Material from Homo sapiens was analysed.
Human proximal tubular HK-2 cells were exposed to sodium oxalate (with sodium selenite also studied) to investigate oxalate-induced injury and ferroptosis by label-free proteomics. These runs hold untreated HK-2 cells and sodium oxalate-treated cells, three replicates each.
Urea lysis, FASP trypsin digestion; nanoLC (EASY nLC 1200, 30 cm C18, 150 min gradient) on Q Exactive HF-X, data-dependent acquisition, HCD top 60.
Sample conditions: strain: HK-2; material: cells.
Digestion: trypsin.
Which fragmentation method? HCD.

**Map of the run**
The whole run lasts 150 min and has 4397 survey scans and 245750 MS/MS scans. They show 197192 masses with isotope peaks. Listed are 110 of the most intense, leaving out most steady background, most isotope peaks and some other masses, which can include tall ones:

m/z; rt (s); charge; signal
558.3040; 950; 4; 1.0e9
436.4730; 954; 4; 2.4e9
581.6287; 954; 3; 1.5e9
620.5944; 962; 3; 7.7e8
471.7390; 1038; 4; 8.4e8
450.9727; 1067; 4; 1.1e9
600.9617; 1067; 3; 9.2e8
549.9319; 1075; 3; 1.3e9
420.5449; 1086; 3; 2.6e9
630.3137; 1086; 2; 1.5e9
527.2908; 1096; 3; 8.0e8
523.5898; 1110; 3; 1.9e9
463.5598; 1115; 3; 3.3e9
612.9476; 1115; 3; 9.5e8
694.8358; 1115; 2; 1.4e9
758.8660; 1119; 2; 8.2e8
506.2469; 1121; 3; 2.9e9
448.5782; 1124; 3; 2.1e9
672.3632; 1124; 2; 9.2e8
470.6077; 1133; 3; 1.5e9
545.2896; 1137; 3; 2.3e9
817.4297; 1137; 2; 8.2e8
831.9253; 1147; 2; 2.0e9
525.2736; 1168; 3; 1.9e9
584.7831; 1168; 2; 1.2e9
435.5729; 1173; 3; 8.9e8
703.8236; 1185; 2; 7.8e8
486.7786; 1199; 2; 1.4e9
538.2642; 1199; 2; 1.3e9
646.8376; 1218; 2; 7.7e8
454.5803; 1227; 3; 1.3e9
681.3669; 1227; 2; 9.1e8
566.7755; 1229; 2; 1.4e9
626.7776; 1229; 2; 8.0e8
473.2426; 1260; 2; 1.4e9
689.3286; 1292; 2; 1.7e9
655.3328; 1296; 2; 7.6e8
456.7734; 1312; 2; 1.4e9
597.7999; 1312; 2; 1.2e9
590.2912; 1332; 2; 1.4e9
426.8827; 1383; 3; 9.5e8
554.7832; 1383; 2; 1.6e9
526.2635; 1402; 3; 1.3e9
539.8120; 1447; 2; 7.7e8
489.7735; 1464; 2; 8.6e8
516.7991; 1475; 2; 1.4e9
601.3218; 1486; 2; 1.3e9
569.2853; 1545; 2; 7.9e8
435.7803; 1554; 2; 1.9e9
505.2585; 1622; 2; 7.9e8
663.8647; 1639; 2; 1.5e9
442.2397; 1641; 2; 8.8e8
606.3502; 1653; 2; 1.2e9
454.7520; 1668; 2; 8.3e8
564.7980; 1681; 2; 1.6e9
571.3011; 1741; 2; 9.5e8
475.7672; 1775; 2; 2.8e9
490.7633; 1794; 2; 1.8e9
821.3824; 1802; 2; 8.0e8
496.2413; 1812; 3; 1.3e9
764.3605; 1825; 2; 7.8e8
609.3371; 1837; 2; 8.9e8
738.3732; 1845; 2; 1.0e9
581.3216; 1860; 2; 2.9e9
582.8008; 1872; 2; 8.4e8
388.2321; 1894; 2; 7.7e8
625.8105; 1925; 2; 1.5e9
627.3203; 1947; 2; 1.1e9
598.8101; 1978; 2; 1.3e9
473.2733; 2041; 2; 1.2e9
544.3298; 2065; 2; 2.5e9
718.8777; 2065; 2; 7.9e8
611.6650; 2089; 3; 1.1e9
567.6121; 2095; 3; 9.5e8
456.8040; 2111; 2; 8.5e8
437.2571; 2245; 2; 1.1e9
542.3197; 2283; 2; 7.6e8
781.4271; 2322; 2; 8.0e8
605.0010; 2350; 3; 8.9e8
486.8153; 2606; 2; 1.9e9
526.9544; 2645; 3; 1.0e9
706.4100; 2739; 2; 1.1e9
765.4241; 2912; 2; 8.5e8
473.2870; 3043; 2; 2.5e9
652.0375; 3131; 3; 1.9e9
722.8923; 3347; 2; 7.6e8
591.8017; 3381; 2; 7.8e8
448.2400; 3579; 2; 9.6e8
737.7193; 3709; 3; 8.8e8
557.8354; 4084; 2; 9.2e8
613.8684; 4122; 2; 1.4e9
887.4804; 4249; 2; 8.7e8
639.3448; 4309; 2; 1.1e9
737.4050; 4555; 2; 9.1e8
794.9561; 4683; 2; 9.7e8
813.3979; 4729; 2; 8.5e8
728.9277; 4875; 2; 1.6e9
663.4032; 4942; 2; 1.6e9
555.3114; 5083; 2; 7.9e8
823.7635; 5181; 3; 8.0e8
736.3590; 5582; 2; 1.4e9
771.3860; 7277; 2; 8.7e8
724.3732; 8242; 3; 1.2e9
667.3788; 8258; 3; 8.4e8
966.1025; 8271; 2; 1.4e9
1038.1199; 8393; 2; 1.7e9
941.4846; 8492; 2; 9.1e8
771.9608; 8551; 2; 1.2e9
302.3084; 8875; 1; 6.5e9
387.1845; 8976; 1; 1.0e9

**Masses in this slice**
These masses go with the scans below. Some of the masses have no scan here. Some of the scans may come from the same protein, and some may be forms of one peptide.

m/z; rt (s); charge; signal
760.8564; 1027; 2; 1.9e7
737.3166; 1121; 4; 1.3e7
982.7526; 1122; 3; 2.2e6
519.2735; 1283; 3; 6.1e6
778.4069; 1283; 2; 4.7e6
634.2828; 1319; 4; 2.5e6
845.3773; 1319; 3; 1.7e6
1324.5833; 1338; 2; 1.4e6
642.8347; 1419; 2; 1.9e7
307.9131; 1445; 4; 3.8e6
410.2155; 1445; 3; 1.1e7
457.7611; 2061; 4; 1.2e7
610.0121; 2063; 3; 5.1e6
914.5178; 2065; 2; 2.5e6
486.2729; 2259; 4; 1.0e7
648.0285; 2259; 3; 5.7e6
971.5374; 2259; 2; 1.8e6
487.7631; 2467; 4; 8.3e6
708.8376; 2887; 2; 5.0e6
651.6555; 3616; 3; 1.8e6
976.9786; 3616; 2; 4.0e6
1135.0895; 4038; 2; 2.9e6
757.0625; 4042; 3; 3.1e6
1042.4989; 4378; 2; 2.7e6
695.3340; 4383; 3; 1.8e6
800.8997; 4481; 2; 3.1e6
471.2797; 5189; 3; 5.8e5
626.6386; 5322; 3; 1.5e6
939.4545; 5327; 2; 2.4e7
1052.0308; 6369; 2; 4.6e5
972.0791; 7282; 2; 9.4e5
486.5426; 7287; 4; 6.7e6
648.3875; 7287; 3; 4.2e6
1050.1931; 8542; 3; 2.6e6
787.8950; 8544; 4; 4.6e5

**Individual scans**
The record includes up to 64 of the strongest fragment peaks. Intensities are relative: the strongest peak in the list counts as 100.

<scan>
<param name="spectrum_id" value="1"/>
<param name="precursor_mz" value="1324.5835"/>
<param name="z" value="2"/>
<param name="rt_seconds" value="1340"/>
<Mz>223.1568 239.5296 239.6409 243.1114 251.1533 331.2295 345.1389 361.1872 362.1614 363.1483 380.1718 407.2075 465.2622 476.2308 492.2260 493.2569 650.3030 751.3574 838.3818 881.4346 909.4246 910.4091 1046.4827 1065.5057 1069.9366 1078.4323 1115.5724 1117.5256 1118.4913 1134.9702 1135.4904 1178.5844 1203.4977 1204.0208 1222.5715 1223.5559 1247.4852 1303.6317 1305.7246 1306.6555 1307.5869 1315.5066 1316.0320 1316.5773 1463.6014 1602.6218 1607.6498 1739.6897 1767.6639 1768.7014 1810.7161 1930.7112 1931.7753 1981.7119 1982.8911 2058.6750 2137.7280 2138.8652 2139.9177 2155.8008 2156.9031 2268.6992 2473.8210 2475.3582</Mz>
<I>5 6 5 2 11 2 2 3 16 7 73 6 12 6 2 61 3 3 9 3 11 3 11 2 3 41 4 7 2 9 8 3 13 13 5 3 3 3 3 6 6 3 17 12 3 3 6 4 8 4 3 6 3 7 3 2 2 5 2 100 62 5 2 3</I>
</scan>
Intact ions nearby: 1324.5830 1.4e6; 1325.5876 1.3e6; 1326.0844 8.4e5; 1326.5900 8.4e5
Fragment matches: 361.1872 y3 +ADR, 492.2260 y4 +M, 650.3030 y6 +SA, 751.3574 y7 +T, 838.3818 y8 +S, 909.4246 y9 +A, 1046.4827 y10 +H, 1117.5256 y11 +A, 1463.6014 y13 +C(+57.02)W, 1607.6498 y15 +GS, 1078.4323 y19^2, 1134.9702 y20^2 +I, 1203.4977 y21^2 +H, 243.1114 b2 +NQ, 380.1718 b3 +H, 493.2569 b4 +I, 881.4346 b7 +PQY, 1739.6897 b14, 2156.9031 b19, 362.1614 b3-18, 363.1483 b3-17, 476.2308 b4-17, 2138.8652 b19-18, 2139.9177 b19-17, 1069.9366 b19-18^2, 1135.4904 b20-18^2, 465.2622 a4, 1316.0320 precursor-17^2, 223.1568 internal-HI-28, 251.1533 internal-HI
Putative IDs: {"NQHIPQYC(+57.02)GSC(+57.02)WAHASTSAMADR": "secure"}

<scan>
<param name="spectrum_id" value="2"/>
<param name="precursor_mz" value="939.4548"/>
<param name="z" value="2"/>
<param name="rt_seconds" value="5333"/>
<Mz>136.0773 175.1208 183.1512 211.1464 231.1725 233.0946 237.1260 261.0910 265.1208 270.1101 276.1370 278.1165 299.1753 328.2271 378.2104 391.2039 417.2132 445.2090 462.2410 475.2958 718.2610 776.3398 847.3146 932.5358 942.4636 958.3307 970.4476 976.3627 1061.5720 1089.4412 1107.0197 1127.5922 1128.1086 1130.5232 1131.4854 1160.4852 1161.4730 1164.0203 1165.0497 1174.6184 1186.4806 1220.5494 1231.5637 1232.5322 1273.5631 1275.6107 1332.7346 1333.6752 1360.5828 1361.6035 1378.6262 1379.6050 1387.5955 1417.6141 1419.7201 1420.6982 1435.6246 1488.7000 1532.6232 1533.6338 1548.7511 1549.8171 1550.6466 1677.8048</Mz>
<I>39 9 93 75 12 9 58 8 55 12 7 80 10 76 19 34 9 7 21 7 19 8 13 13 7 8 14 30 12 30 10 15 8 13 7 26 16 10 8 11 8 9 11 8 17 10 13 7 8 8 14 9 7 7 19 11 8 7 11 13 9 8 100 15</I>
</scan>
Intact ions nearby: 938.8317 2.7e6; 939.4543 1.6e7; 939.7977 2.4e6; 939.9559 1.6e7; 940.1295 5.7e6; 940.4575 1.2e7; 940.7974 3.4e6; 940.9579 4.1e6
Fragment matches: 231.1725 y2 +IV, 328.2271 y3 +P, 278.1165 b2 +YN, 391.2039 b3 +L, 462.2410 b4 +A, 1130.5232 b9, 1231.5637 b10 +T, 1378.6262 b11 +F, 1435.6246 b12 +G, 1550.6466 b13 +D, 261.0910 b2-17, 445.2090 b4-17, 1361.6035 b11-17, 1417.6141 b12-18, 1533.6338 b13-17, 270.1101 internal-GDP, 299.1753 internal-NLA, 136.0773 imm. Y
Putative IDs: {"YNLAIEEHC(+57.02)TFGDPIV": "secure"}

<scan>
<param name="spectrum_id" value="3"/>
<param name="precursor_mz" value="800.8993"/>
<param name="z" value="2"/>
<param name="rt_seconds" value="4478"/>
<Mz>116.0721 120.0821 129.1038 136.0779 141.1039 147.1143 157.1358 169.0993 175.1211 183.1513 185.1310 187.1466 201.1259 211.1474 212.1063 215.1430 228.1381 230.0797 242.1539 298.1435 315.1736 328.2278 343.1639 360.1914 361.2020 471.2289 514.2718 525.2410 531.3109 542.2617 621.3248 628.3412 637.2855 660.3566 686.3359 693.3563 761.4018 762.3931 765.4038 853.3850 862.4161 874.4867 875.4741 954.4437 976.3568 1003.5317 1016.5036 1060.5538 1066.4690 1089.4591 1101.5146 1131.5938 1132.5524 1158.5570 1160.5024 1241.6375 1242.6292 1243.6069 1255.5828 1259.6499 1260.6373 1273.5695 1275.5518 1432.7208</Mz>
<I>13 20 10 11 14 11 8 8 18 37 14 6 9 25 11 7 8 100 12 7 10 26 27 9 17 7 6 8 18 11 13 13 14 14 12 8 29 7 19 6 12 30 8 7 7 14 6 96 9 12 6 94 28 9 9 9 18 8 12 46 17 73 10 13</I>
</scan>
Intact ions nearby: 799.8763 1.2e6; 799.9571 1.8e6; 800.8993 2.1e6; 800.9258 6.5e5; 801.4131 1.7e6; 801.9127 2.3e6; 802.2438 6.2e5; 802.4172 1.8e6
Relative to scan 2, this peptide measures about 277.11 Da lighter. Recurring here: scan 2's y3. Shifted by that mass: scan 2's b4 to 185.1310 (b2 here), b10 to 954.4437 (b8 here), b11 to 1101.5146 (b9 here).
Fragment matches: 328.2278 y3 +PIV, 185.1310 b2 +LA, 693.3563 b6, 853.3850 b7 +C(+57.02), 954.4437 b8 +T, 1101.5146 b9 +F, 1158.5570 b10 +G, 1273.5695 b11 +D, 637.2855 b11^2, 542.2617 b9-18^2, 157.1358 a2, 120.0821 imm. F
Putative IDs: {"LAIEEHC(+57.02)TFGDPIV": "favoured"}

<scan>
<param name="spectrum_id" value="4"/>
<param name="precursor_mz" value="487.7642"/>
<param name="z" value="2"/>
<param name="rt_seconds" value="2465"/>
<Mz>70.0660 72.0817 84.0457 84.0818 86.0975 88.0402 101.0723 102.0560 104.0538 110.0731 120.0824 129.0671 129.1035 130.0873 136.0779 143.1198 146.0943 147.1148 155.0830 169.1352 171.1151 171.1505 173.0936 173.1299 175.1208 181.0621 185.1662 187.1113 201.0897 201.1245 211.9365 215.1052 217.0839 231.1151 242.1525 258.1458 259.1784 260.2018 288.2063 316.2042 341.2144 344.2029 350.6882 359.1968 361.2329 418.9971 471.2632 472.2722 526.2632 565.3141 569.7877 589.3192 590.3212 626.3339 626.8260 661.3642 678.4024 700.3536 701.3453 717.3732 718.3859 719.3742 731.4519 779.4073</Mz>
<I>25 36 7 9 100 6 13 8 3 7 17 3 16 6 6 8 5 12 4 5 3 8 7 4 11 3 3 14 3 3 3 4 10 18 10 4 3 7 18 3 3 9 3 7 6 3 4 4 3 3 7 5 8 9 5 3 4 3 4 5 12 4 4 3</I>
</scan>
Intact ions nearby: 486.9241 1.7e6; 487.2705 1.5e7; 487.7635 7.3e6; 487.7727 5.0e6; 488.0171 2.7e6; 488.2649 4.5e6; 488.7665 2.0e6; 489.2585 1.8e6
Fragment matches: 175.1208 y1 +R, 288.2063 y2 +L, 589.3192 y4 +WD, 717.3732 y5 +Q, 359.1968 y5^2, 258.1458 b3 +SGI, 700.3536 y5-17, 84.0457 imm. Q-17, 86.0975 imm. L/I, 88.0402 imm. D, 101.0723 imm. Q
Putative IDs: {"SGIQWDLR": "uncertain"}

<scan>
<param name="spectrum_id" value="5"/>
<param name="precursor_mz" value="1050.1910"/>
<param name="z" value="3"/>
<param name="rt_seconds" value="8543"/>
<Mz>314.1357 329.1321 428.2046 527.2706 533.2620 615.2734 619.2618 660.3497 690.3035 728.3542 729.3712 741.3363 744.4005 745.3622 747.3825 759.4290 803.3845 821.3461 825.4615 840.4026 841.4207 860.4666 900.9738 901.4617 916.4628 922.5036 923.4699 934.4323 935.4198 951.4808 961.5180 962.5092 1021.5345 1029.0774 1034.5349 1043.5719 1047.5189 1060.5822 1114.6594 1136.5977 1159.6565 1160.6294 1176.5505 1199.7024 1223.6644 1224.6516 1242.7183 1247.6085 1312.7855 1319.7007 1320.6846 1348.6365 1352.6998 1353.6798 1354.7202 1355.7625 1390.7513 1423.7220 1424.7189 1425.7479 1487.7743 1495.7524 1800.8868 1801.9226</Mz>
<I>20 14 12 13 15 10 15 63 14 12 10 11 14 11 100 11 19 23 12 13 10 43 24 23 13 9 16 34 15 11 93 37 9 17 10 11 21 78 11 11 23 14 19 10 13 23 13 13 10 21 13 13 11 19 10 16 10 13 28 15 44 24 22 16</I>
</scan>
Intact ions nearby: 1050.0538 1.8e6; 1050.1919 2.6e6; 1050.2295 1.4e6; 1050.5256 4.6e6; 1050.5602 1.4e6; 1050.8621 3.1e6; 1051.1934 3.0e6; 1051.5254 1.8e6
Fragment matches: 660.3497 y6, 747.3825 y7 +S, 860.4666 y8 +L, 961.5180 y9 +T, 1060.5822 y10 +V, 1159.6565 y11 +V, 1319.7007 y12 +C(+57.02), 1487.7743 y14 +PA, 744.4005 y14^2, 1800.8868 y17 +PDT, 900.9738 y17^2, 951.4808 y18^2 +T, 619.2618 b6, 821.3461 b8 +MA, 934.4323 b9 +L, 1047.5189 b10 +L, 1176.5505 b11 +E, 1247.6085 b12 +A, 1348.6365 b13 +T, 729.3712 y7-18, 1043.5719 y10-17, 314.1357 internal-TPD, 329.1321 internal-PAC(+57.02), 527.2706 internal-PAC(+57.02)VV
Putative IDs: {"MGMEAVMALLEATPDTPAC(+57.02)VVTLSGNQSVR": "probable"}

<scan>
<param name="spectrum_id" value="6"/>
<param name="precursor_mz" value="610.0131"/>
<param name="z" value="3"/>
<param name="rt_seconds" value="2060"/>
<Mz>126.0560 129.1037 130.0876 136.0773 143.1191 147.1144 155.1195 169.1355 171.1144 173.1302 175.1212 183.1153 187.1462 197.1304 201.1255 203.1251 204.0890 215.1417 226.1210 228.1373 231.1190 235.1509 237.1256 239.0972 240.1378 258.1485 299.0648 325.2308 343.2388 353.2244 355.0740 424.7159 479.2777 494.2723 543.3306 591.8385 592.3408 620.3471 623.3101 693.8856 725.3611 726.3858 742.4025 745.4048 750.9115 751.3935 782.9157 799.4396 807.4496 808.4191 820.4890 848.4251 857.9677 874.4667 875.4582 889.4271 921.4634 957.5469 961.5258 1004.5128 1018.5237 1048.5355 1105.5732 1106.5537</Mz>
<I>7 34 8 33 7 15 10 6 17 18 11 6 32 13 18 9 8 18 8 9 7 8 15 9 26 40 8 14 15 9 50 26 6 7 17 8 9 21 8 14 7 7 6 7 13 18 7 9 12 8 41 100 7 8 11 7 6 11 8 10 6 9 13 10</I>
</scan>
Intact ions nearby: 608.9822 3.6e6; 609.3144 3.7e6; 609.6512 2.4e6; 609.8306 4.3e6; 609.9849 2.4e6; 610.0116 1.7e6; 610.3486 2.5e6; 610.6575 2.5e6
Fragment matches: 175.1212 y1 +R, 820.4890 y8, 957.5469 y9 +H, 479.2777 y9^2, 591.8385 y11^2 +PQ, 620.3471 y12^2 +G, 693.8856 y13^2 +F, 750.9115 y14^2 +N, 807.4496 y15^2 +L, 857.9677 y16^2 +T, 215.1417 b2 +IT, 1105.5732 b10, 742.4025 y14-17^2, 197.1304 b2-18, 726.3858 b7-17, 187.1462 a2, 240.1378 internal-PAA, 592.3408 y11^2+i
Putative IDs: {"ITLNFGPQHPAAHGVLR": "secure"}

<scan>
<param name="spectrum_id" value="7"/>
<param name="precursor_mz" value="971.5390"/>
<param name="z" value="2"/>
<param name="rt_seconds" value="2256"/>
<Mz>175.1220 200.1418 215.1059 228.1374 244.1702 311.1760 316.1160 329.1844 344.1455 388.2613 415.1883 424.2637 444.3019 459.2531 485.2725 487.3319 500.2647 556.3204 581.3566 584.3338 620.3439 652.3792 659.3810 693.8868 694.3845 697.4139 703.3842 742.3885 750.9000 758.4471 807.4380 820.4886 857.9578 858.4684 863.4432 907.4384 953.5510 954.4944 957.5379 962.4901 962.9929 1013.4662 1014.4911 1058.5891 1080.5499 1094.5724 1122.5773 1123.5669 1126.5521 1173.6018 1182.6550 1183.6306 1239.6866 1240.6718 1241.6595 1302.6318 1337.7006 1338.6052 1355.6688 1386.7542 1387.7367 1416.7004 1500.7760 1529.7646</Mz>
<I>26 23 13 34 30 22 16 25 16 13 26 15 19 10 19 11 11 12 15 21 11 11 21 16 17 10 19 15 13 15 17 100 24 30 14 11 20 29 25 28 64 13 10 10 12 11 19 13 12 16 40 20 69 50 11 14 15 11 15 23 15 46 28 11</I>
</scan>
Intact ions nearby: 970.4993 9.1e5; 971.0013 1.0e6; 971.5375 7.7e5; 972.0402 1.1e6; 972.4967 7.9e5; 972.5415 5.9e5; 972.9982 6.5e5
Compared with scan 6, the neutral mass is about 114.05 Da heavier. The peaks in common include scan 6's y1, y8, y9, y12^2, y13^2, y14^2, y15^2 and y16^2. Moved by the same mass: that scan's b2 to 329.1844 (b3 here).
Fragment matches: 175.1220 y1 +R, 444.3019 y4 +GVL, 581.3566 y5 +H, 652.3792 y6 +A, 820.4886 y8 +PA, 957.5379 y9 +H, 1182.6550 y11 +PQ, 1239.6866 y12 +G, 620.3439 y12^2, 1386.7542 y13 +F, 693.8868 y13^2, 1500.7760 y14 +N, 750.9000 y14^2, 807.4380 y15^2 +L, 857.9578 y16^2 +T, 228.1374 b2 +NI, 329.1844 b3 +T, 556.3204 b5 +LN, 703.3842 b6 +F, 1122.5773 b10, 311.1760 b3-18, 424.2637 b4-18, 742.3885 b7-18, 200.1418 a2, 962.9929 precursor-17^2, 694.3845 y13^2+i
Putative IDs: {"NITLNFGPQHPAAHGVLR": "secure"}

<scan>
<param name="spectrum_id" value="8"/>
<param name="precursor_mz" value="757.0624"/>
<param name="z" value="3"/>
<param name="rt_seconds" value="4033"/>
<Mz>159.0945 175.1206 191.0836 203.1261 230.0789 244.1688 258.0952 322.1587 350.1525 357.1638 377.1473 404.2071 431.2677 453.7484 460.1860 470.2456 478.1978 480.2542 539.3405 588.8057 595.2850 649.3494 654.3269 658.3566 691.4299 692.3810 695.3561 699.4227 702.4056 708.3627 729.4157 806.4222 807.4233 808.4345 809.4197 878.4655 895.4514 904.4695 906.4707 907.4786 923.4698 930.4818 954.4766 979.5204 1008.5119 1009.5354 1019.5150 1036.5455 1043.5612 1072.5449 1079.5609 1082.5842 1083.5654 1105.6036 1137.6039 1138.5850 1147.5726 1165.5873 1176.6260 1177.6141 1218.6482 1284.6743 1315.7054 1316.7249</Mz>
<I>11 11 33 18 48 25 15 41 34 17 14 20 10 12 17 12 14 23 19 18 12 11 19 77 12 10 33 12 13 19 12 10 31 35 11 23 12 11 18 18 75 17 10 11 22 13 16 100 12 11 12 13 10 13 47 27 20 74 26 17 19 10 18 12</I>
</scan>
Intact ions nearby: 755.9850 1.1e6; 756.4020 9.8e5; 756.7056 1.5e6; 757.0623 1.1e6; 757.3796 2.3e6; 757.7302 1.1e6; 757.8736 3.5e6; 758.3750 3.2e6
Fragment matches: 244.1688 y2 +PK, 1218.6482 y12, 1315.7054 y13 +P, 658.3566 y13^2, 954.4766 b8, 649.3494 y13-18^2
Putative IDs: {"LYTEGYQVPPGATYTAIEAPK": "uncertain"}

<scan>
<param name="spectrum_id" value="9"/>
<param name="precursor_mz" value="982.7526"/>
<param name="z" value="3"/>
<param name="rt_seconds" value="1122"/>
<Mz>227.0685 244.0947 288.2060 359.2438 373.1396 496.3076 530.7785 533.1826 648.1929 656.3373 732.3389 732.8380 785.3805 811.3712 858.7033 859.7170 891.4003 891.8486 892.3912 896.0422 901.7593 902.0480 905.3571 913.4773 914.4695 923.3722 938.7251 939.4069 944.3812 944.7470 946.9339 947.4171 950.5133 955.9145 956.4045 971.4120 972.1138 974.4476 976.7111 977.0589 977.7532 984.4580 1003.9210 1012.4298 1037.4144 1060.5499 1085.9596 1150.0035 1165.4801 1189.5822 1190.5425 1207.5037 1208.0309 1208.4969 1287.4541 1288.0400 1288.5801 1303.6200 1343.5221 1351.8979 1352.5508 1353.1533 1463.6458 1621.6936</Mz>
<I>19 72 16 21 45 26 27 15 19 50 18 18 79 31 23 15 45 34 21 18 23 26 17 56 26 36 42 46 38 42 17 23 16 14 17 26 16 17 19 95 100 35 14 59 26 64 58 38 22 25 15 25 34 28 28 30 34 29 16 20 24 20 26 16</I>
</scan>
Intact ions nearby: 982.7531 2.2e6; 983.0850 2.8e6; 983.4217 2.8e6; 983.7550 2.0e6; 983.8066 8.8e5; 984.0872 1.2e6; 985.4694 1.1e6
Fragment matches: 288.2060 y2 +IR, 359.2438 y3 +A, 496.3076 y4 +H, 656.3373 y5 +C(+57.02), 785.3805 y6 +E, 913.4773 y7 +K, 1060.5499 y8 +F, 530.7785 y8^2, 1189.5822 y9 +E, 1303.6200 y10 +N, 1463.6458 y11 +C(+57.02), 732.3389 y11^2, 1621.6936 y13 +GT, 811.3712 y13^2, 891.4003 y14^2 +C(+57.02), 1012.4298 y16^2 +NQ, 1085.9596 y17^2 +F, 1150.0035 y18^2 +K, 1207.5037 y19^2 +D, 858.7033 y20^3 +C(+57.02), 244.0947 b2 +DQ, 373.1396 b3 +E, 648.1929 b5 +C(+57.02)D, 923.3722 b7 +KF, 1037.4144 b8 +N, 1165.4801 b9 +Q, 1003.9210 y16-17^2, 1343.5221 y21-17^2, 227.0685 b2-17, 905.3571 b7-18, 977.0589 precursor-17^3, 732.8380 y11^2+i
Putative IDs: {"DQEC(+57.02)DKFNQC(+57.02)GTC(+57.02)NEFKEC(+57.02)HAIR": "secure"}

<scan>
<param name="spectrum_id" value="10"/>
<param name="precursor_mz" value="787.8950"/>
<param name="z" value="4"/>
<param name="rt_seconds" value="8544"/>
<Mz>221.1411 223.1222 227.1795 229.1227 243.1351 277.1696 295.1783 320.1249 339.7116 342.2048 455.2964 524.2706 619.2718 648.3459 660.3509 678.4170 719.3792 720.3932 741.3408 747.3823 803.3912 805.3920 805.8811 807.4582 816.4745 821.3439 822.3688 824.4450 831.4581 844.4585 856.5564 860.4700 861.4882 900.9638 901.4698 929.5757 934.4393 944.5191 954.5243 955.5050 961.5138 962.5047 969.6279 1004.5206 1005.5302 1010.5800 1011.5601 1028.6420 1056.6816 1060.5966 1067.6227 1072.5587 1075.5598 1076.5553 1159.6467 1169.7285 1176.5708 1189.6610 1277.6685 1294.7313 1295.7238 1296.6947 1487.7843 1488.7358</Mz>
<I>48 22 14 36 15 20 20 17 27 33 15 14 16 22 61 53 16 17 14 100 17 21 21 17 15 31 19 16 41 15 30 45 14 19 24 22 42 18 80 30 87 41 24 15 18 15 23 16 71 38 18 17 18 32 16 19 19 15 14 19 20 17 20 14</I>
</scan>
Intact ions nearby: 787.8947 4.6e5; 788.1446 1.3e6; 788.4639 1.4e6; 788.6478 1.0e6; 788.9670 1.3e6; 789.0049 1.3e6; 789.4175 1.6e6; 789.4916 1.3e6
Same neutral mass as scan 5, at another charge and at about the same time. The peaks in common include that scan's y6, y7, y8, y9, y10, y11, y14 and y17^2.
Fragment matches: 660.3509 y6, 747.3823 y7 +S, 860.4700 y8 +L, 961.5138 y9 +T, 1060.5966 y10 +V, 1159.6467 y11 +V, 1487.7843 y14 +PAC(+57.02), 900.9638 y17^2 +PDT, 619.2718 b6, 821.3439 b8 +MA, 934.4393 b9 +L, 1176.5708 b11 +LE, 901.4698 y17^2+i
Putative IDs: {"MGMEAVMALLEATPDTPAC(+57.02)VVTLSGNQSVR": "probable"}

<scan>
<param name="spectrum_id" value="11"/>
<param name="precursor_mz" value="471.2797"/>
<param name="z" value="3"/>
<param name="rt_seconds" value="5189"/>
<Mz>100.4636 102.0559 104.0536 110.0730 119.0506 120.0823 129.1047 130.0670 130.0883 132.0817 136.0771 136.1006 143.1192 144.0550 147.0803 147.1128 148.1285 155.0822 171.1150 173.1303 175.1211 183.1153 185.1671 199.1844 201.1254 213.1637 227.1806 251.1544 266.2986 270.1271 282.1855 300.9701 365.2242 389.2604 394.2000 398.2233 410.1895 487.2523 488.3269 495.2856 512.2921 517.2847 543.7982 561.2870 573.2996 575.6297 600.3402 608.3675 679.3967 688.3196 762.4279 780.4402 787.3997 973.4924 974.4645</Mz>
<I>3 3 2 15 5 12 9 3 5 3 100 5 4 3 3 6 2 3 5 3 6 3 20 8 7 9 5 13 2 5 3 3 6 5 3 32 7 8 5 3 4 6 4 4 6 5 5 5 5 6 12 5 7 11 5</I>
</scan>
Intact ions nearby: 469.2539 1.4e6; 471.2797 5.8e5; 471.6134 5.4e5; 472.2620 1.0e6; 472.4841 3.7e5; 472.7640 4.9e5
Fragment matches: 175.1211 y1 +R, 573.2996 y4 +HFN, 688.3196 y5 +D, 787.3997 y6 +V, 394.2000 y6^2, 973.4924 y8 +SV, 487.2523 y8^2, 543.7982 y9^2 +L, 600.3402 y10^2 +L, 213.1637 b2 +LV, 185.1671 a2, 110.0730 imm. H, 120.0823 imm. F
Putative IDs: {"LVLLSVVDHFNR": "secure"}

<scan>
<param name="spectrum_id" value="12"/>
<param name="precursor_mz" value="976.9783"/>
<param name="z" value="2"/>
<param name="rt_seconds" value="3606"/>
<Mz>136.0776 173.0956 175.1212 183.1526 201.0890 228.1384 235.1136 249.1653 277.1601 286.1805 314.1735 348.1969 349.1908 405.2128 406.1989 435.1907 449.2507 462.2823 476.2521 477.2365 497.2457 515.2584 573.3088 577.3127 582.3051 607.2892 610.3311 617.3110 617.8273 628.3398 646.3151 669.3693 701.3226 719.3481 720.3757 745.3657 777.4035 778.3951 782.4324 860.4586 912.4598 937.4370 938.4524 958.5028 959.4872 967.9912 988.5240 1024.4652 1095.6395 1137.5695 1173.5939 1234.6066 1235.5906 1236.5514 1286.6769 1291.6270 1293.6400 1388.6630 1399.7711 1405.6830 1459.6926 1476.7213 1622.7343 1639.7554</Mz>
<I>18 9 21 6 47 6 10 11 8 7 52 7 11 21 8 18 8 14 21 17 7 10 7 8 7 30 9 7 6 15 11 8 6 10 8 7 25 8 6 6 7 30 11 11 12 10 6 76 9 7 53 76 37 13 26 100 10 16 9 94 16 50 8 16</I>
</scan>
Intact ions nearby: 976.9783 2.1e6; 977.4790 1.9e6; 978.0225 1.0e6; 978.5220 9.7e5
Fragment matches: 175.1212 y1 +R, 405.2128 y3 +TE, 476.2521 y4 +A, 607.2892 y5 +M, 720.3757 y6 +I, 777.4035 y7 +G, 937.4370 y8 +C(+57.02), 1024.4652 y9 +S, 1137.5695 y10 +I, 1234.6066 y11 +P, 1291.6270 y12 +G, 646.3151 y12^2, 1405.6830 y13 +N, 1476.7213 y14 +A, 1639.7554 y15 +Y, 201.0890 b2 +AE, 314.1735 b3 +I, 477.2365 b4 +Y, 719.3481 b7 +ANG, 1388.6630 y13-17, 1622.7343 y15-17, 701.3226 b7-18, 912.4598 b9-17, 1459.6926 b14-18, 173.0956 a2, 286.1805 a3, 277.1601 internal-IY, 348.1969 internal-IYA, 406.1989 internal-EIY, 136.0776 imm. Y
Putative IDs: {"AEIYANGPISC(+57.02)GIMATER": "secure"}

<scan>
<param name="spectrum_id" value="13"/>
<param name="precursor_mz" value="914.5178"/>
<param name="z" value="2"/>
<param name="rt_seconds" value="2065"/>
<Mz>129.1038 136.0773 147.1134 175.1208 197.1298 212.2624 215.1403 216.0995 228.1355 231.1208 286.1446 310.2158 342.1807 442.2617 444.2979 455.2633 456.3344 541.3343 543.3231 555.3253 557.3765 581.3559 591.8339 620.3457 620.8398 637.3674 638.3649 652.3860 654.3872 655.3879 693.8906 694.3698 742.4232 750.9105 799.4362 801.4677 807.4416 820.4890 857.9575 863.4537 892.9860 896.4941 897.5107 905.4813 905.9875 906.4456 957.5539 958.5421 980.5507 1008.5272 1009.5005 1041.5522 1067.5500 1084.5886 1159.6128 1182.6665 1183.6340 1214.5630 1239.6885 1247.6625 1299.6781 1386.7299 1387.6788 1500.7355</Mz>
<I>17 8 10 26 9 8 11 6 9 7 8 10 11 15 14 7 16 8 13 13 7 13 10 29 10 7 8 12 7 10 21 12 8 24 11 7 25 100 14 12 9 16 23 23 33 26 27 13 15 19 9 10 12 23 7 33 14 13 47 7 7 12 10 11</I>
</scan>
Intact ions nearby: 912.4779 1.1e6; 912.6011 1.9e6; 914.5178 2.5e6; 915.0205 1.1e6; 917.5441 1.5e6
Same neutral mass as scan 6, in a different charge state and at about the same time. The peaks in common include that scan's y8, y9, y11^2, y12^2, y13^2, y14^2, y15^2 and y16^2.
Fragment matches: 175.1208 y1 +R, 444.2979 y4 +GVL, 581.3559 y5 +H, 652.3860 y6 +A, 820.4890 y8 +PA, 957.5539 y9 +H, 1182.6665 y11 +PQ, 591.8339 y11^2, 1239.6885 y12 +G, 620.3457 y12^2, 1386.7299 y13 +F, 693.8906 y13^2, 750.9105 y14^2 +N, 807.4416 y15^2 +L, 857.9575 y16^2 +T, 215.1403 b2 +IT, 442.2617 b4 +LN, 1008.5272 b9, 1247.6625 b12 +PAA, 197.1298 b2-18, 310.2158 b3-18, 1159.6128 b11-17, 905.4813 precursor-18^2, 905.9875 precursor-17^2, 228.1355 internal-LN
Putative IDs: {"ITLNFGPQHPAAHGVLR": "secure"}

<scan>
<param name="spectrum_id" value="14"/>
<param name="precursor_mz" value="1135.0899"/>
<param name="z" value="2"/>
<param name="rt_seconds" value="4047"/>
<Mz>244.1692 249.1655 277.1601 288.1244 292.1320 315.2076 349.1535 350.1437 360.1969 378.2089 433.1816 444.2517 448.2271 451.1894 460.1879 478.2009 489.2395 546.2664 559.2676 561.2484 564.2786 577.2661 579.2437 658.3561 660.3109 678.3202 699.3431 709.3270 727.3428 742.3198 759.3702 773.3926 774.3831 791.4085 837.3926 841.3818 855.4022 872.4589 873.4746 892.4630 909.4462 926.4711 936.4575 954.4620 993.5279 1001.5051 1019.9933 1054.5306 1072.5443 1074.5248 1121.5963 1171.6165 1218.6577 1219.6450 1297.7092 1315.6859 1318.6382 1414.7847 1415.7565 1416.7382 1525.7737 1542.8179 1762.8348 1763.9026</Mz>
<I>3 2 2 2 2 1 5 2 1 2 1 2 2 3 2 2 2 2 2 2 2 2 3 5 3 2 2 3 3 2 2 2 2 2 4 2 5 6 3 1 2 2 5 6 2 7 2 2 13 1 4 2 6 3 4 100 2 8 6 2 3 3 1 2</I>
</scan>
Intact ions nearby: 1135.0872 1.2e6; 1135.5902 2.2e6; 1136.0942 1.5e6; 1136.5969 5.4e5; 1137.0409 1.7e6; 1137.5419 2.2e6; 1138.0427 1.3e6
Fragment matches: 244.1692 y2 +PK, 315.2076 y3 +A, 444.2517 y4 +E, 993.5279 y9, 1121.5963 y11 +GA, 1218.6577 y12 +P, 1315.6859 y13 +P, 658.3561 y13^2, 1414.7847 y14 +V, 1542.8179 y15 +Q, 277.1601 b2 +LY, 378.2089 b3 +T, 564.2786 b5 +EG, 727.3428 b6 +Y, 855.4022 b7 +Q, 954.4620 b8 +V, 1297.7092 y13-18, 360.1969 b3-18, 489.2395 b4-18, 546.2664 b5-18, 709.3270 b6-18, 837.3926 b7-18, 936.4575 b8-18, 249.1655 a2, 699.3431 a6, 926.4711 a8, 288.1244 internal-TEG, 292.1320 internal-YQ, 349.1535 internal-GYQ, 448.2271 internal-GYQV, 451.1894 internal-YTEG, 478.2009 internal-EGYQ
Putative IDs: {"LYTEGYQVPPGATYTAIEAPK": "secure"}

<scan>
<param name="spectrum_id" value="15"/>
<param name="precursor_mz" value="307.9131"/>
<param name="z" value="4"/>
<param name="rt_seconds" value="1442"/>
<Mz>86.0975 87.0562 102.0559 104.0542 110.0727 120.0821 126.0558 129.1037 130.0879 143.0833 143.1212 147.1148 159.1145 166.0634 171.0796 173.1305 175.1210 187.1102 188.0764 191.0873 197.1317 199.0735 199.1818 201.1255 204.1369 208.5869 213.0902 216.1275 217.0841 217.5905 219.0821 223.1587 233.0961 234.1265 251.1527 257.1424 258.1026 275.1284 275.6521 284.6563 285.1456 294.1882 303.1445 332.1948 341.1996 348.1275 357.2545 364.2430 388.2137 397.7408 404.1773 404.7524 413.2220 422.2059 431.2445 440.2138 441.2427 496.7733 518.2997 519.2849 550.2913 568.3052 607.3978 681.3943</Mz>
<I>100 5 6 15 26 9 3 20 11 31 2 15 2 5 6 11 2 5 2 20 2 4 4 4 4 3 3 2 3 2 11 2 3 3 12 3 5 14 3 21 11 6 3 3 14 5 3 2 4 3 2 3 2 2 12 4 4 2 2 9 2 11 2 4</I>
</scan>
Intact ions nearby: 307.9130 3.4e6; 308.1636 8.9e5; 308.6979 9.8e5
Fragment matches: 147.1148 y1 +K, 294.1882 y2 +F, 431.2445 y3 +H, 216.1275 y3^2, 568.3052 y4 +H, 284.6563 y4^2, 681.3943 y5 +I, 341.1996 y5^2, 397.7408 y6^2 +L, 219.0821 b2 +SM, 348.1275 b3 +E, 129.1037 y1-18, 130.0879 y1-17, 550.2913 y4-18, 496.7733 y8-18^2, 191.0873 a2, 173.1305 internal-SL-28, 199.0735 internal-ES-18, 201.1255 internal-SL, 217.0841 internal-ES, 223.1587 internal-IH-28, 251.1527 internal-IH, 275.1284 internal-HH, 388.2137 internal-IHH, 86.0975 imm. L/I, 102.0559 imm. E, 104.0542 imm. M, 110.0727 imm. H, 120.0821 imm. F
Putative IDs: {"SMESLIHHFK": "secure"}

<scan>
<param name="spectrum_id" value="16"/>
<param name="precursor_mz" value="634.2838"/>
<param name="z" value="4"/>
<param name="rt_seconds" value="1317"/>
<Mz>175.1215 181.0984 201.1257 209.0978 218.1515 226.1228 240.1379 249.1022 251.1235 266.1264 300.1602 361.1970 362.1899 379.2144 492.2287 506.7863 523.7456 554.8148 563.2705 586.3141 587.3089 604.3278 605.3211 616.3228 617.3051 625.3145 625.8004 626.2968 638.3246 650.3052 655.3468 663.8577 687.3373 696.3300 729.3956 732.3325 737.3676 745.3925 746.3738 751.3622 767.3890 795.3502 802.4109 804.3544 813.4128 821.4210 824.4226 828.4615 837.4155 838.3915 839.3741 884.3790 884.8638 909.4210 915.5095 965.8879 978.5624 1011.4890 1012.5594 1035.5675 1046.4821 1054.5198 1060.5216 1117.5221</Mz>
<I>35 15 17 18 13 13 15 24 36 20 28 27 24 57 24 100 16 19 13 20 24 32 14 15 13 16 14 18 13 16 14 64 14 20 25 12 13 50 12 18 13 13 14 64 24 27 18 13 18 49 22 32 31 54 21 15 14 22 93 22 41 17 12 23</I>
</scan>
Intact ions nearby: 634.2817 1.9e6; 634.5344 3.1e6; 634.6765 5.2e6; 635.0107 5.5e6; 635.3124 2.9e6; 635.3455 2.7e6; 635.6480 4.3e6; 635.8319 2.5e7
Compared with scan 1, this peptide measures about 114.05 Da lighter. Shared peaks include that scan's y4, y6, y7, y8, y9, y10 and y11. Moved by the same mass: scan 1's b3 to 266.1264 (b2 here), b4 to 379.2144 (b3 here), b7 to 767.3890 (b6 here).
Fragment matches: 175.1215 y1 +R, 181.0984 y3^2 +AD, 492.2287 y4 +M, 563.2705 y5 +A, 650.3052 y6 +S, 751.3622 y7 +T, 838.3915 y8 +S, 909.4210 y9 +A, 1046.4821 y10 +H, 523.7456 y10^2, 1117.5221 y11 +A, 732.3325 y13^2 +C(+57.02)W, 804.3544 y15^2 +GS, 965.8879 y17^2 +YC(+57.02), 266.1264 b2 +QH, 379.2144 b3 +I, 604.3278 b5 +PQ, 767.3890 b6 +Y, 795.3502 y15-18^2, 249.1022 b2-17, 361.1970 b3-18, 362.1899 b3-17, 586.3141 b5-18, 587.3089 b5-17
Putative IDs: {"QHIPQYC(+57.02)GSC(+57.02)WAHASTSAMADR": "secure"}

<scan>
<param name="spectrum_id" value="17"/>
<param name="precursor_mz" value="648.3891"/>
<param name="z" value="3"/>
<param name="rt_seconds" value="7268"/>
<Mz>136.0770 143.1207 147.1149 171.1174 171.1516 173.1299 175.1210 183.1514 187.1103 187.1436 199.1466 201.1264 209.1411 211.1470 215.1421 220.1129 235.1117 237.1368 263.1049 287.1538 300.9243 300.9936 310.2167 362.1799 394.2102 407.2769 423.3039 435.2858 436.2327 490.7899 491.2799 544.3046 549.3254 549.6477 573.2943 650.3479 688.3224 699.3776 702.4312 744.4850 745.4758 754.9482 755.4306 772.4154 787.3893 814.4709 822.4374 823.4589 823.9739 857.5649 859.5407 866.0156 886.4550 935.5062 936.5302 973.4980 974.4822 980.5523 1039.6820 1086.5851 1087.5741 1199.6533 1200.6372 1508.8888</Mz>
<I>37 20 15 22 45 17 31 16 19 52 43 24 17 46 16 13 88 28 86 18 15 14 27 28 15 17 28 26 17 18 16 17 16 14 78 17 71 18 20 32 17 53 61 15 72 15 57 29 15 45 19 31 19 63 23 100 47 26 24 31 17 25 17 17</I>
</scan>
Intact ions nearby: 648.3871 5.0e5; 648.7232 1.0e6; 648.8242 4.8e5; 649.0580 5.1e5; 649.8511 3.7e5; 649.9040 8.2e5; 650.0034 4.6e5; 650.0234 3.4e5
Against scan 11, this peptide measures about 531.33 Da heavier. Shared peaks include scan 11's y1, y4, y5, y6 and y8. Moved by the same mass: scan 11's b2 to 744.4850 (b7 here).
Fragment matches: 175.1210 y1 +R, 436.2327 y3 +FN, 573.2943 y4 +H, 287.1538 y4^2, 688.3224 y5 +D, 787.3893 y6 +V, 886.4550 y7 +V, 973.4980 y8 +S, 1086.5851 y9 +L, 1199.6533 y10 +L, 1508.8888 y13 +PLV, 754.9482 y13^2, 823.4589 y14^2 +H, 199.1466 b2 +VV, 744.4850 b7, 857.5649 b8 +L, 814.4709 y14-18^2, 1039.6820 b10-18, 171.1516 a2, 310.2167 internal-PLV, 423.3039 internal-PLVL
Putative IDs: {"VVVHPLVLLSVVDHFNR": "secure"}

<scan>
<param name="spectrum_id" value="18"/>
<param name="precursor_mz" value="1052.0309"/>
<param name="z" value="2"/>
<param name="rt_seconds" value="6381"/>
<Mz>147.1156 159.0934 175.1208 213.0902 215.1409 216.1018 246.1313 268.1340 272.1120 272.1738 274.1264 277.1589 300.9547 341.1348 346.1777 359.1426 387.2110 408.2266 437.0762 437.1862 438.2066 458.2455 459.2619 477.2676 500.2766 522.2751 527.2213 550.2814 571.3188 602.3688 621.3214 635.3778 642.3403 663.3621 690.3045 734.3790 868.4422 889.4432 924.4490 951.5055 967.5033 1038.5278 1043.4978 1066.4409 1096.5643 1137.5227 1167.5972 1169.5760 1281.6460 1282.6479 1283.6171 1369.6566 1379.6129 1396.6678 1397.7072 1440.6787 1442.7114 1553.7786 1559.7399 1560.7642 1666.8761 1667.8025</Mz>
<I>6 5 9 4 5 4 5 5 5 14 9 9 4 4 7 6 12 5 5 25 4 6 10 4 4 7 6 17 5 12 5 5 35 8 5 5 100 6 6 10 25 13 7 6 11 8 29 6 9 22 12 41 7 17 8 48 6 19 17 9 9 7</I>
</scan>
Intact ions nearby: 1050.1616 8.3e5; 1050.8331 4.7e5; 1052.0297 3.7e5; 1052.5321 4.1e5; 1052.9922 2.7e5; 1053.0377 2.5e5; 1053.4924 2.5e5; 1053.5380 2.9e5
Fragment matches: 175.1208 y1 +R, 272.1738 y2 +P, 642.3403 y5 +PC(+57.02)L, 868.4422 y7 +PE, 967.5033 y8 +V, 1096.5643 y9 +E, 1167.5972 y10 +A, 1282.6479 y11 +D, 1369.6566 y12 +S, 1440.6787 y13 +A, 1553.7786 y14 +L, 1666.8761 y15 +L, 277.1589 b2 +YL, 437.1862 b3 +C(+57.02), 550.2814 b4 +L, 663.3621 b5 +L, 734.3790 b6 +A, 1043.4978 precursor-17^2, 246.1313 internal-LC(+57.02)-28, 274.1264 internal-LC(+57.02), 387.2110 internal-LC(+57.02)L, 458.2455 internal-C(+57.02)LLA
Putative IDs: {"YLC(+57.02)LLASDAEVPEPC(+57.02)LPR": "secure"}

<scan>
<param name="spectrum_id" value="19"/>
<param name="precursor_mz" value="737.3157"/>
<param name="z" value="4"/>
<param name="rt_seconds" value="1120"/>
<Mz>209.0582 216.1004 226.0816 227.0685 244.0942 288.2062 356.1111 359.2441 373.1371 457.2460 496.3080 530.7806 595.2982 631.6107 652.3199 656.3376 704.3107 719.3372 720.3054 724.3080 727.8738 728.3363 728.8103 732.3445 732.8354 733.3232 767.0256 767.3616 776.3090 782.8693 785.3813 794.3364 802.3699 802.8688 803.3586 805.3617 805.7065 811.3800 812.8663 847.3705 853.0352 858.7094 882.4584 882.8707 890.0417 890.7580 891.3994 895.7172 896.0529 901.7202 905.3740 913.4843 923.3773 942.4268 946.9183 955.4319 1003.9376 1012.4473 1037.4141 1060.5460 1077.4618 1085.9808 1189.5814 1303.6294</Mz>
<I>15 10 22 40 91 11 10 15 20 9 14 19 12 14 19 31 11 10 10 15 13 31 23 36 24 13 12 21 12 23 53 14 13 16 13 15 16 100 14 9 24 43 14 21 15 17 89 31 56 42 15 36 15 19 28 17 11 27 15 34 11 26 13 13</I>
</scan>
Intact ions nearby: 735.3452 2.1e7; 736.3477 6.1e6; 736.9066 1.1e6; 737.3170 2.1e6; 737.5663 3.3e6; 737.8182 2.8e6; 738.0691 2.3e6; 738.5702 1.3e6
The same neutral mass as scan 9, in a different charge state and at about the same time. Recurring here: scan 9's y9, y10, y11^2, y13^2, y14^2, y16^2, y17^2 and y20^3.
Fragment matches: 288.2062 y2 +IR, 359.2441 y3 +A, 496.3080 y4 +H, 656.3376 y5 +C(+57.02), 785.3813 y6 +E, 913.4843 y7 +K, 457.2460 y7^2, 1060.5460 y8 +F, 530.7806 y8^2, 1189.5814 y9 +E, 595.2982 y9^2, 1303.6294 y10 +N, 652.3199 y10^2, 732.3445 y11^2 +C(+57.02), 782.8693 y12^2 +T, 811.3800 y13^2 +G, 891.3994 y14^2 +C(+57.02), 955.4319 y15^2 +Q, 1012.4473 y16^2 +N, 1085.9808 y17^2 +F, 724.3080 y17^3, 767.0256 y18^3 +K, 805.3617 y19^3 +D, 858.7094 y20^3 +C(+57.02), 901.7202 y21^3 +E, 244.0942 b2 +DQ, 373.1371 b3 +E, 776.3090 b6 +C(+57.02)DK, 923.3773 b7 +F, 1037.4141 b8 +N, 767.3616 y6-18, 802.3699 y13-18^2, 802.8688 y13-17^2, 882.8707 y14-17^2, 946.9183 y15-17^2, 1003.9376 y16-17^2, 1077.4618 y17-17^2, 226.0816 b2-18, 227.0685 b2-17, 356.1111 b3-17, 905.3740 b7-18, 216.1004 a2
Putative IDs: {"DQEC(+57.02)DKFNQC(+57.02)GTC(+57.02)NEFKEC(+57.02)HAIR": "secure"}

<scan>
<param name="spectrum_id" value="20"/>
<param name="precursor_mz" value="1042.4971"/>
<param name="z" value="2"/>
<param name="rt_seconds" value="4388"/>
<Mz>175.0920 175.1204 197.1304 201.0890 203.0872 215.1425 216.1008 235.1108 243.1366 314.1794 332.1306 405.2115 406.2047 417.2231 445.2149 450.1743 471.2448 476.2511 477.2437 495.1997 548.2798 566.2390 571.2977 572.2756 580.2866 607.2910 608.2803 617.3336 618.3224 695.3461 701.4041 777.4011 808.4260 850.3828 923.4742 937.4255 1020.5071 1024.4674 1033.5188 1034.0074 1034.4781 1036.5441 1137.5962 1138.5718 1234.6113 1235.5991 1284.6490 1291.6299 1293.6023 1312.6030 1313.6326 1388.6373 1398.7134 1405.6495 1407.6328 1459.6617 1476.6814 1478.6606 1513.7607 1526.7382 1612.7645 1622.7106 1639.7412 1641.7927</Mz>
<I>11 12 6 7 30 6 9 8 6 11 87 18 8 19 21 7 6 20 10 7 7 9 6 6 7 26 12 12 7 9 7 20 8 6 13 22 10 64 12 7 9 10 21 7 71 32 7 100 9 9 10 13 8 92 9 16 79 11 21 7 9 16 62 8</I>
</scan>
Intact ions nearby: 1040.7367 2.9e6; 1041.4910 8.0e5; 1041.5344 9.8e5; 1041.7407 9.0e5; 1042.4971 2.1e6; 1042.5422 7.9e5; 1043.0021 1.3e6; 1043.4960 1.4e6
Compared with scan 12, the neutral mass is about 131.04 Da heavier. Shared peaks include scan 12's y4, y5, y7, y8, y9, y11, y12 and y15. Moved by the same mass: that scan's b2 to 332.1306 (b3 here), b3 to 445.2149 (b4 here), b4 to 608.2803 (b5 here), b7 to 850.3828 (b8 here).
Fragment matches: 175.1204 y1 +R, 405.2115 y3 +TE, 476.2511 y4 +A, 607.2910 y5 +M, 777.4011 y7 +GI, 937.4255 y8 +C(+57.02), 1024.4674 y9 +S, 1234.6113 y11 +PI, 1291.6299 y12 +G, 1405.6495 y13 +N, 1476.6814 y14 +A, 1639.7412 y15 +Y, 203.0872 b2 +MA, 332.1306 b3 +E, 445.2149 b4 +I, 608.2803 b5 +Y, 850.3828 b8 +ANG, 1388.6373 y13-17, 1459.6617 b14-18, 175.0920 a2, 417.2231 a4, 580.2866 a5, 201.0890 internal-AE, 215.1425 internal-EI-28, 235.1108 internal-YA, 243.1366 internal-EI
Putative IDs: {"MAEIYANGPISC(+57.02)GIMATER": "secure"}

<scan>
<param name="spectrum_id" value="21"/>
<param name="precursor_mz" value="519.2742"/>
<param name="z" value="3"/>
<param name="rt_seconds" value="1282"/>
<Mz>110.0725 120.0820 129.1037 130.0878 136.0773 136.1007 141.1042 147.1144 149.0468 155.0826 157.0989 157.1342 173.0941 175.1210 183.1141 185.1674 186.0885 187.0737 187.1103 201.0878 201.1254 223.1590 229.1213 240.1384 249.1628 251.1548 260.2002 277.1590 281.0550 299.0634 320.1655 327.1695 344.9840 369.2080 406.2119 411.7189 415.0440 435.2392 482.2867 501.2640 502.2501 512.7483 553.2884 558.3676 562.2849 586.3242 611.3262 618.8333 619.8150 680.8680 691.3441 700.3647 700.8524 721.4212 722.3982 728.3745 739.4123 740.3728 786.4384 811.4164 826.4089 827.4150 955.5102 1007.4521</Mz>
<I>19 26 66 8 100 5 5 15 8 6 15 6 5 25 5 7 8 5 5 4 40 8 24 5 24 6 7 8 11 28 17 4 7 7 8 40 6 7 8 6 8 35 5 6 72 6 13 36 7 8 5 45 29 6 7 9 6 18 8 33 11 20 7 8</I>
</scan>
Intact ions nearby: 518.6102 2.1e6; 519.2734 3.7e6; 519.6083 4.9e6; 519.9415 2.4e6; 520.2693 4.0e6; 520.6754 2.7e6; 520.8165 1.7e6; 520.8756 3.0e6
Fragment matches: 175.1210 y1 +R, 435.2392 y3 +PY, 411.7189 y7^2, 512.7483 y9^2 +SD, 562.2849 y10^2 +V, 618.8333 y11^2 +L, 700.3647 y12^2 +Y, 157.0989 b2 +GV, 320.1655 b3 +Y, 691.3441 b13^2, 129.1037 a2, 187.1103 internal-VS, 249.1628 internal-YL-28, 277.1590 internal-YL, 136.0773 imm. Y
Putative IDs: {"GVYLVSDGSSRPYR": "secure"}

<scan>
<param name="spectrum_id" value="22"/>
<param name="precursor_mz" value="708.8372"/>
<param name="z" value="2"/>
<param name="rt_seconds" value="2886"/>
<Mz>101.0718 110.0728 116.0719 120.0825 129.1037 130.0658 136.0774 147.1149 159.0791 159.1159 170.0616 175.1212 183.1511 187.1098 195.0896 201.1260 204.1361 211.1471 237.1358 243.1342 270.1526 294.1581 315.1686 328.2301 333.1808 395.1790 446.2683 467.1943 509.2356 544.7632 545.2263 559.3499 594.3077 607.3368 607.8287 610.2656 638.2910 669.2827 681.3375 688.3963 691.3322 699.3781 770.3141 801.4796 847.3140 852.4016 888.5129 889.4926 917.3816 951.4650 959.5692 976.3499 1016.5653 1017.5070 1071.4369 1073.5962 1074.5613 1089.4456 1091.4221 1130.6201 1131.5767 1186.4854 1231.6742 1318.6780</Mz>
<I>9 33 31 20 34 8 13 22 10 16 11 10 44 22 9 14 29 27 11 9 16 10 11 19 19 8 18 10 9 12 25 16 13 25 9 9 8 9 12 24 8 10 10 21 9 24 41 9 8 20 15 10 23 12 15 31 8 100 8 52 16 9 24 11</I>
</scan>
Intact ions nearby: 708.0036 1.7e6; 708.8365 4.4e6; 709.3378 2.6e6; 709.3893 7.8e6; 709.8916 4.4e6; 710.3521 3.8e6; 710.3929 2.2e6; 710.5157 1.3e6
Fragment matches: 243.1342 b2 +IE, 509.2356 b4 +EH, 770.3141 b6 +C(+57.02)T, 917.3816 b7 +F, 1186.4854 b10 +GDP, 110.0728 imm. H, 120.0825 imm. F
Putative IDs: {"IEEHC(+57.02)TFGDPIV": "probable"}

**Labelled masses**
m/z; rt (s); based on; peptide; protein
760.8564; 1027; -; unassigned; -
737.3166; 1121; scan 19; DQEC(+57.02)DKFNQC(+57.02)GTC(+57.02)NEFKEC(+57.02)HAIR; CTSZ
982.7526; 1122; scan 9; DQEC(+57.02)DKFNQC(+57.02)GTC(+57.02)NEFKEC(+57.02)HAIR; CTSZ
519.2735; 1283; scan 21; GVYLVSDGSSRPYR; NDUFS2
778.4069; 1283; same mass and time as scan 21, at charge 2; GVYLVSDGSSRPYR; NDUFS2
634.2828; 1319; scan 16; QHIPQYC(+57.02)GSC(+57.02)WAHASTSAMADR; CTSZ
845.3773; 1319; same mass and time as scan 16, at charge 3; QHIPQYC(+57.02)GSC(+57.02)WAHASTSAMADR; CTSZ
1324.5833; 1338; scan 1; NQHIPQYC(+57.02)GSC(+57.02)WAHASTSAMADR; CTSZ
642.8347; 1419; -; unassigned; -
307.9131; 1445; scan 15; SMESLIHHFK; NDUFS2
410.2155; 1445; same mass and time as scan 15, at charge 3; SMESLIHHFK; NDUFS2
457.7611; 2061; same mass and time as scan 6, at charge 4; ITLNFGPQHPAAHGVLR; NDUFS2
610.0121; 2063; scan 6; ITLNFGPQHPAAHGVLR; NDUFS2
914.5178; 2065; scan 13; ITLNFGPQHPAAHGVLR; NDUFS2
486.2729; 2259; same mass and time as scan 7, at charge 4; NITLNFGPQHPAAHGVLR; NDUFS2
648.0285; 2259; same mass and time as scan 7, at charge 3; NITLNFGPQHPAAHGVLR; NDUFS2
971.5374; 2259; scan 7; NITLNFGPQHPAAHGVLR; NDUFS2
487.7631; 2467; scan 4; SGIQWDLR (uncertain); NDUFS2, if the peptide is right
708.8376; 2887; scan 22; IEEHC(+57.02)TFGDPIV; CTSZ
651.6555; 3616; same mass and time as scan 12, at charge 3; AEIYANGPISC(+57.02)GIMATER; CTSZ
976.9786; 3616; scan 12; AEIYANGPISC(+57.02)GIMATER; CTSZ
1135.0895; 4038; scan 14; LYTEGYQVPPGATYTAIEAPK; NDUFS2
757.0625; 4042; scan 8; LYTEGYQVPPGATYTAIEAPK (uncertain); NDUFS2, if the peptide is right
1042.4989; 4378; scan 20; MAEIYANGPISC(+57.02)GIMATER; CTSZ
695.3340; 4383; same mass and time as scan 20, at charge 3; MAEIYANGPISC(+57.02)GIMATER; CTSZ
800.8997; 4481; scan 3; LAIEEHC(+57.02)TFGDPIV (uncertain); CTSZ, if the peptide is right
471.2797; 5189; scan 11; LVLLSVVDHFNR; PSMD7
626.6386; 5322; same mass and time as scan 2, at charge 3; YNLAIEEHC(+57.02)TFGDPIV; CTSZ
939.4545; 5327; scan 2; YNLAIEEHC(+57.02)TFGDPIV; CTSZ
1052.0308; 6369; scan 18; YLC(+57.02)LLASDAEVPEPC(+57.02)LPR; POLRMT
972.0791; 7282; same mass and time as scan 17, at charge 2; VVVHPLVLLSVVDHFNR; PSMD7
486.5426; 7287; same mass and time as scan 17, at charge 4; VVVHPLVLLSVVDHFNR; PSMD7
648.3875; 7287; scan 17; VVVHPLVLLSVVDHFNR; PSMD7
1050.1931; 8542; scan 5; MGMEAVMALLEATPDTPAC(+57.02)VVTLSGNQSVR; PFKL
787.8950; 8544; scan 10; MGMEAVMALLEATPDTPAC(+57.02)VVTLSGNQSVR; PFKL

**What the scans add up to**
- Scans 1, 2, 9, 12, 16, 19, 20 and 22: 7 peptides of Cathepsin Z (CTSZ, Q9UBR2). These scans cover residues 82-104, 161-183, 203-221 and 288-303 of its 303 residues. Scan 3 may belong here too.
- Scans 6, 7, 13, 14, 15 and 21: 5 peptides of NADH dehydrogenase [ubiquinone] iron-sulfur protein 2, mitochondrial (NDUFS2, O75306). These scans cover residues 79-96, 374-404 and 408-421 of its 463 residues. Scans 4 and 8 may belong here too.
- Scans 11 and 17: 2 peptides of 26S proteasome non-ATPase regulatory subunit 7 (PSMD7, P51665). These scans cover residues 9-25 of its 324 residues.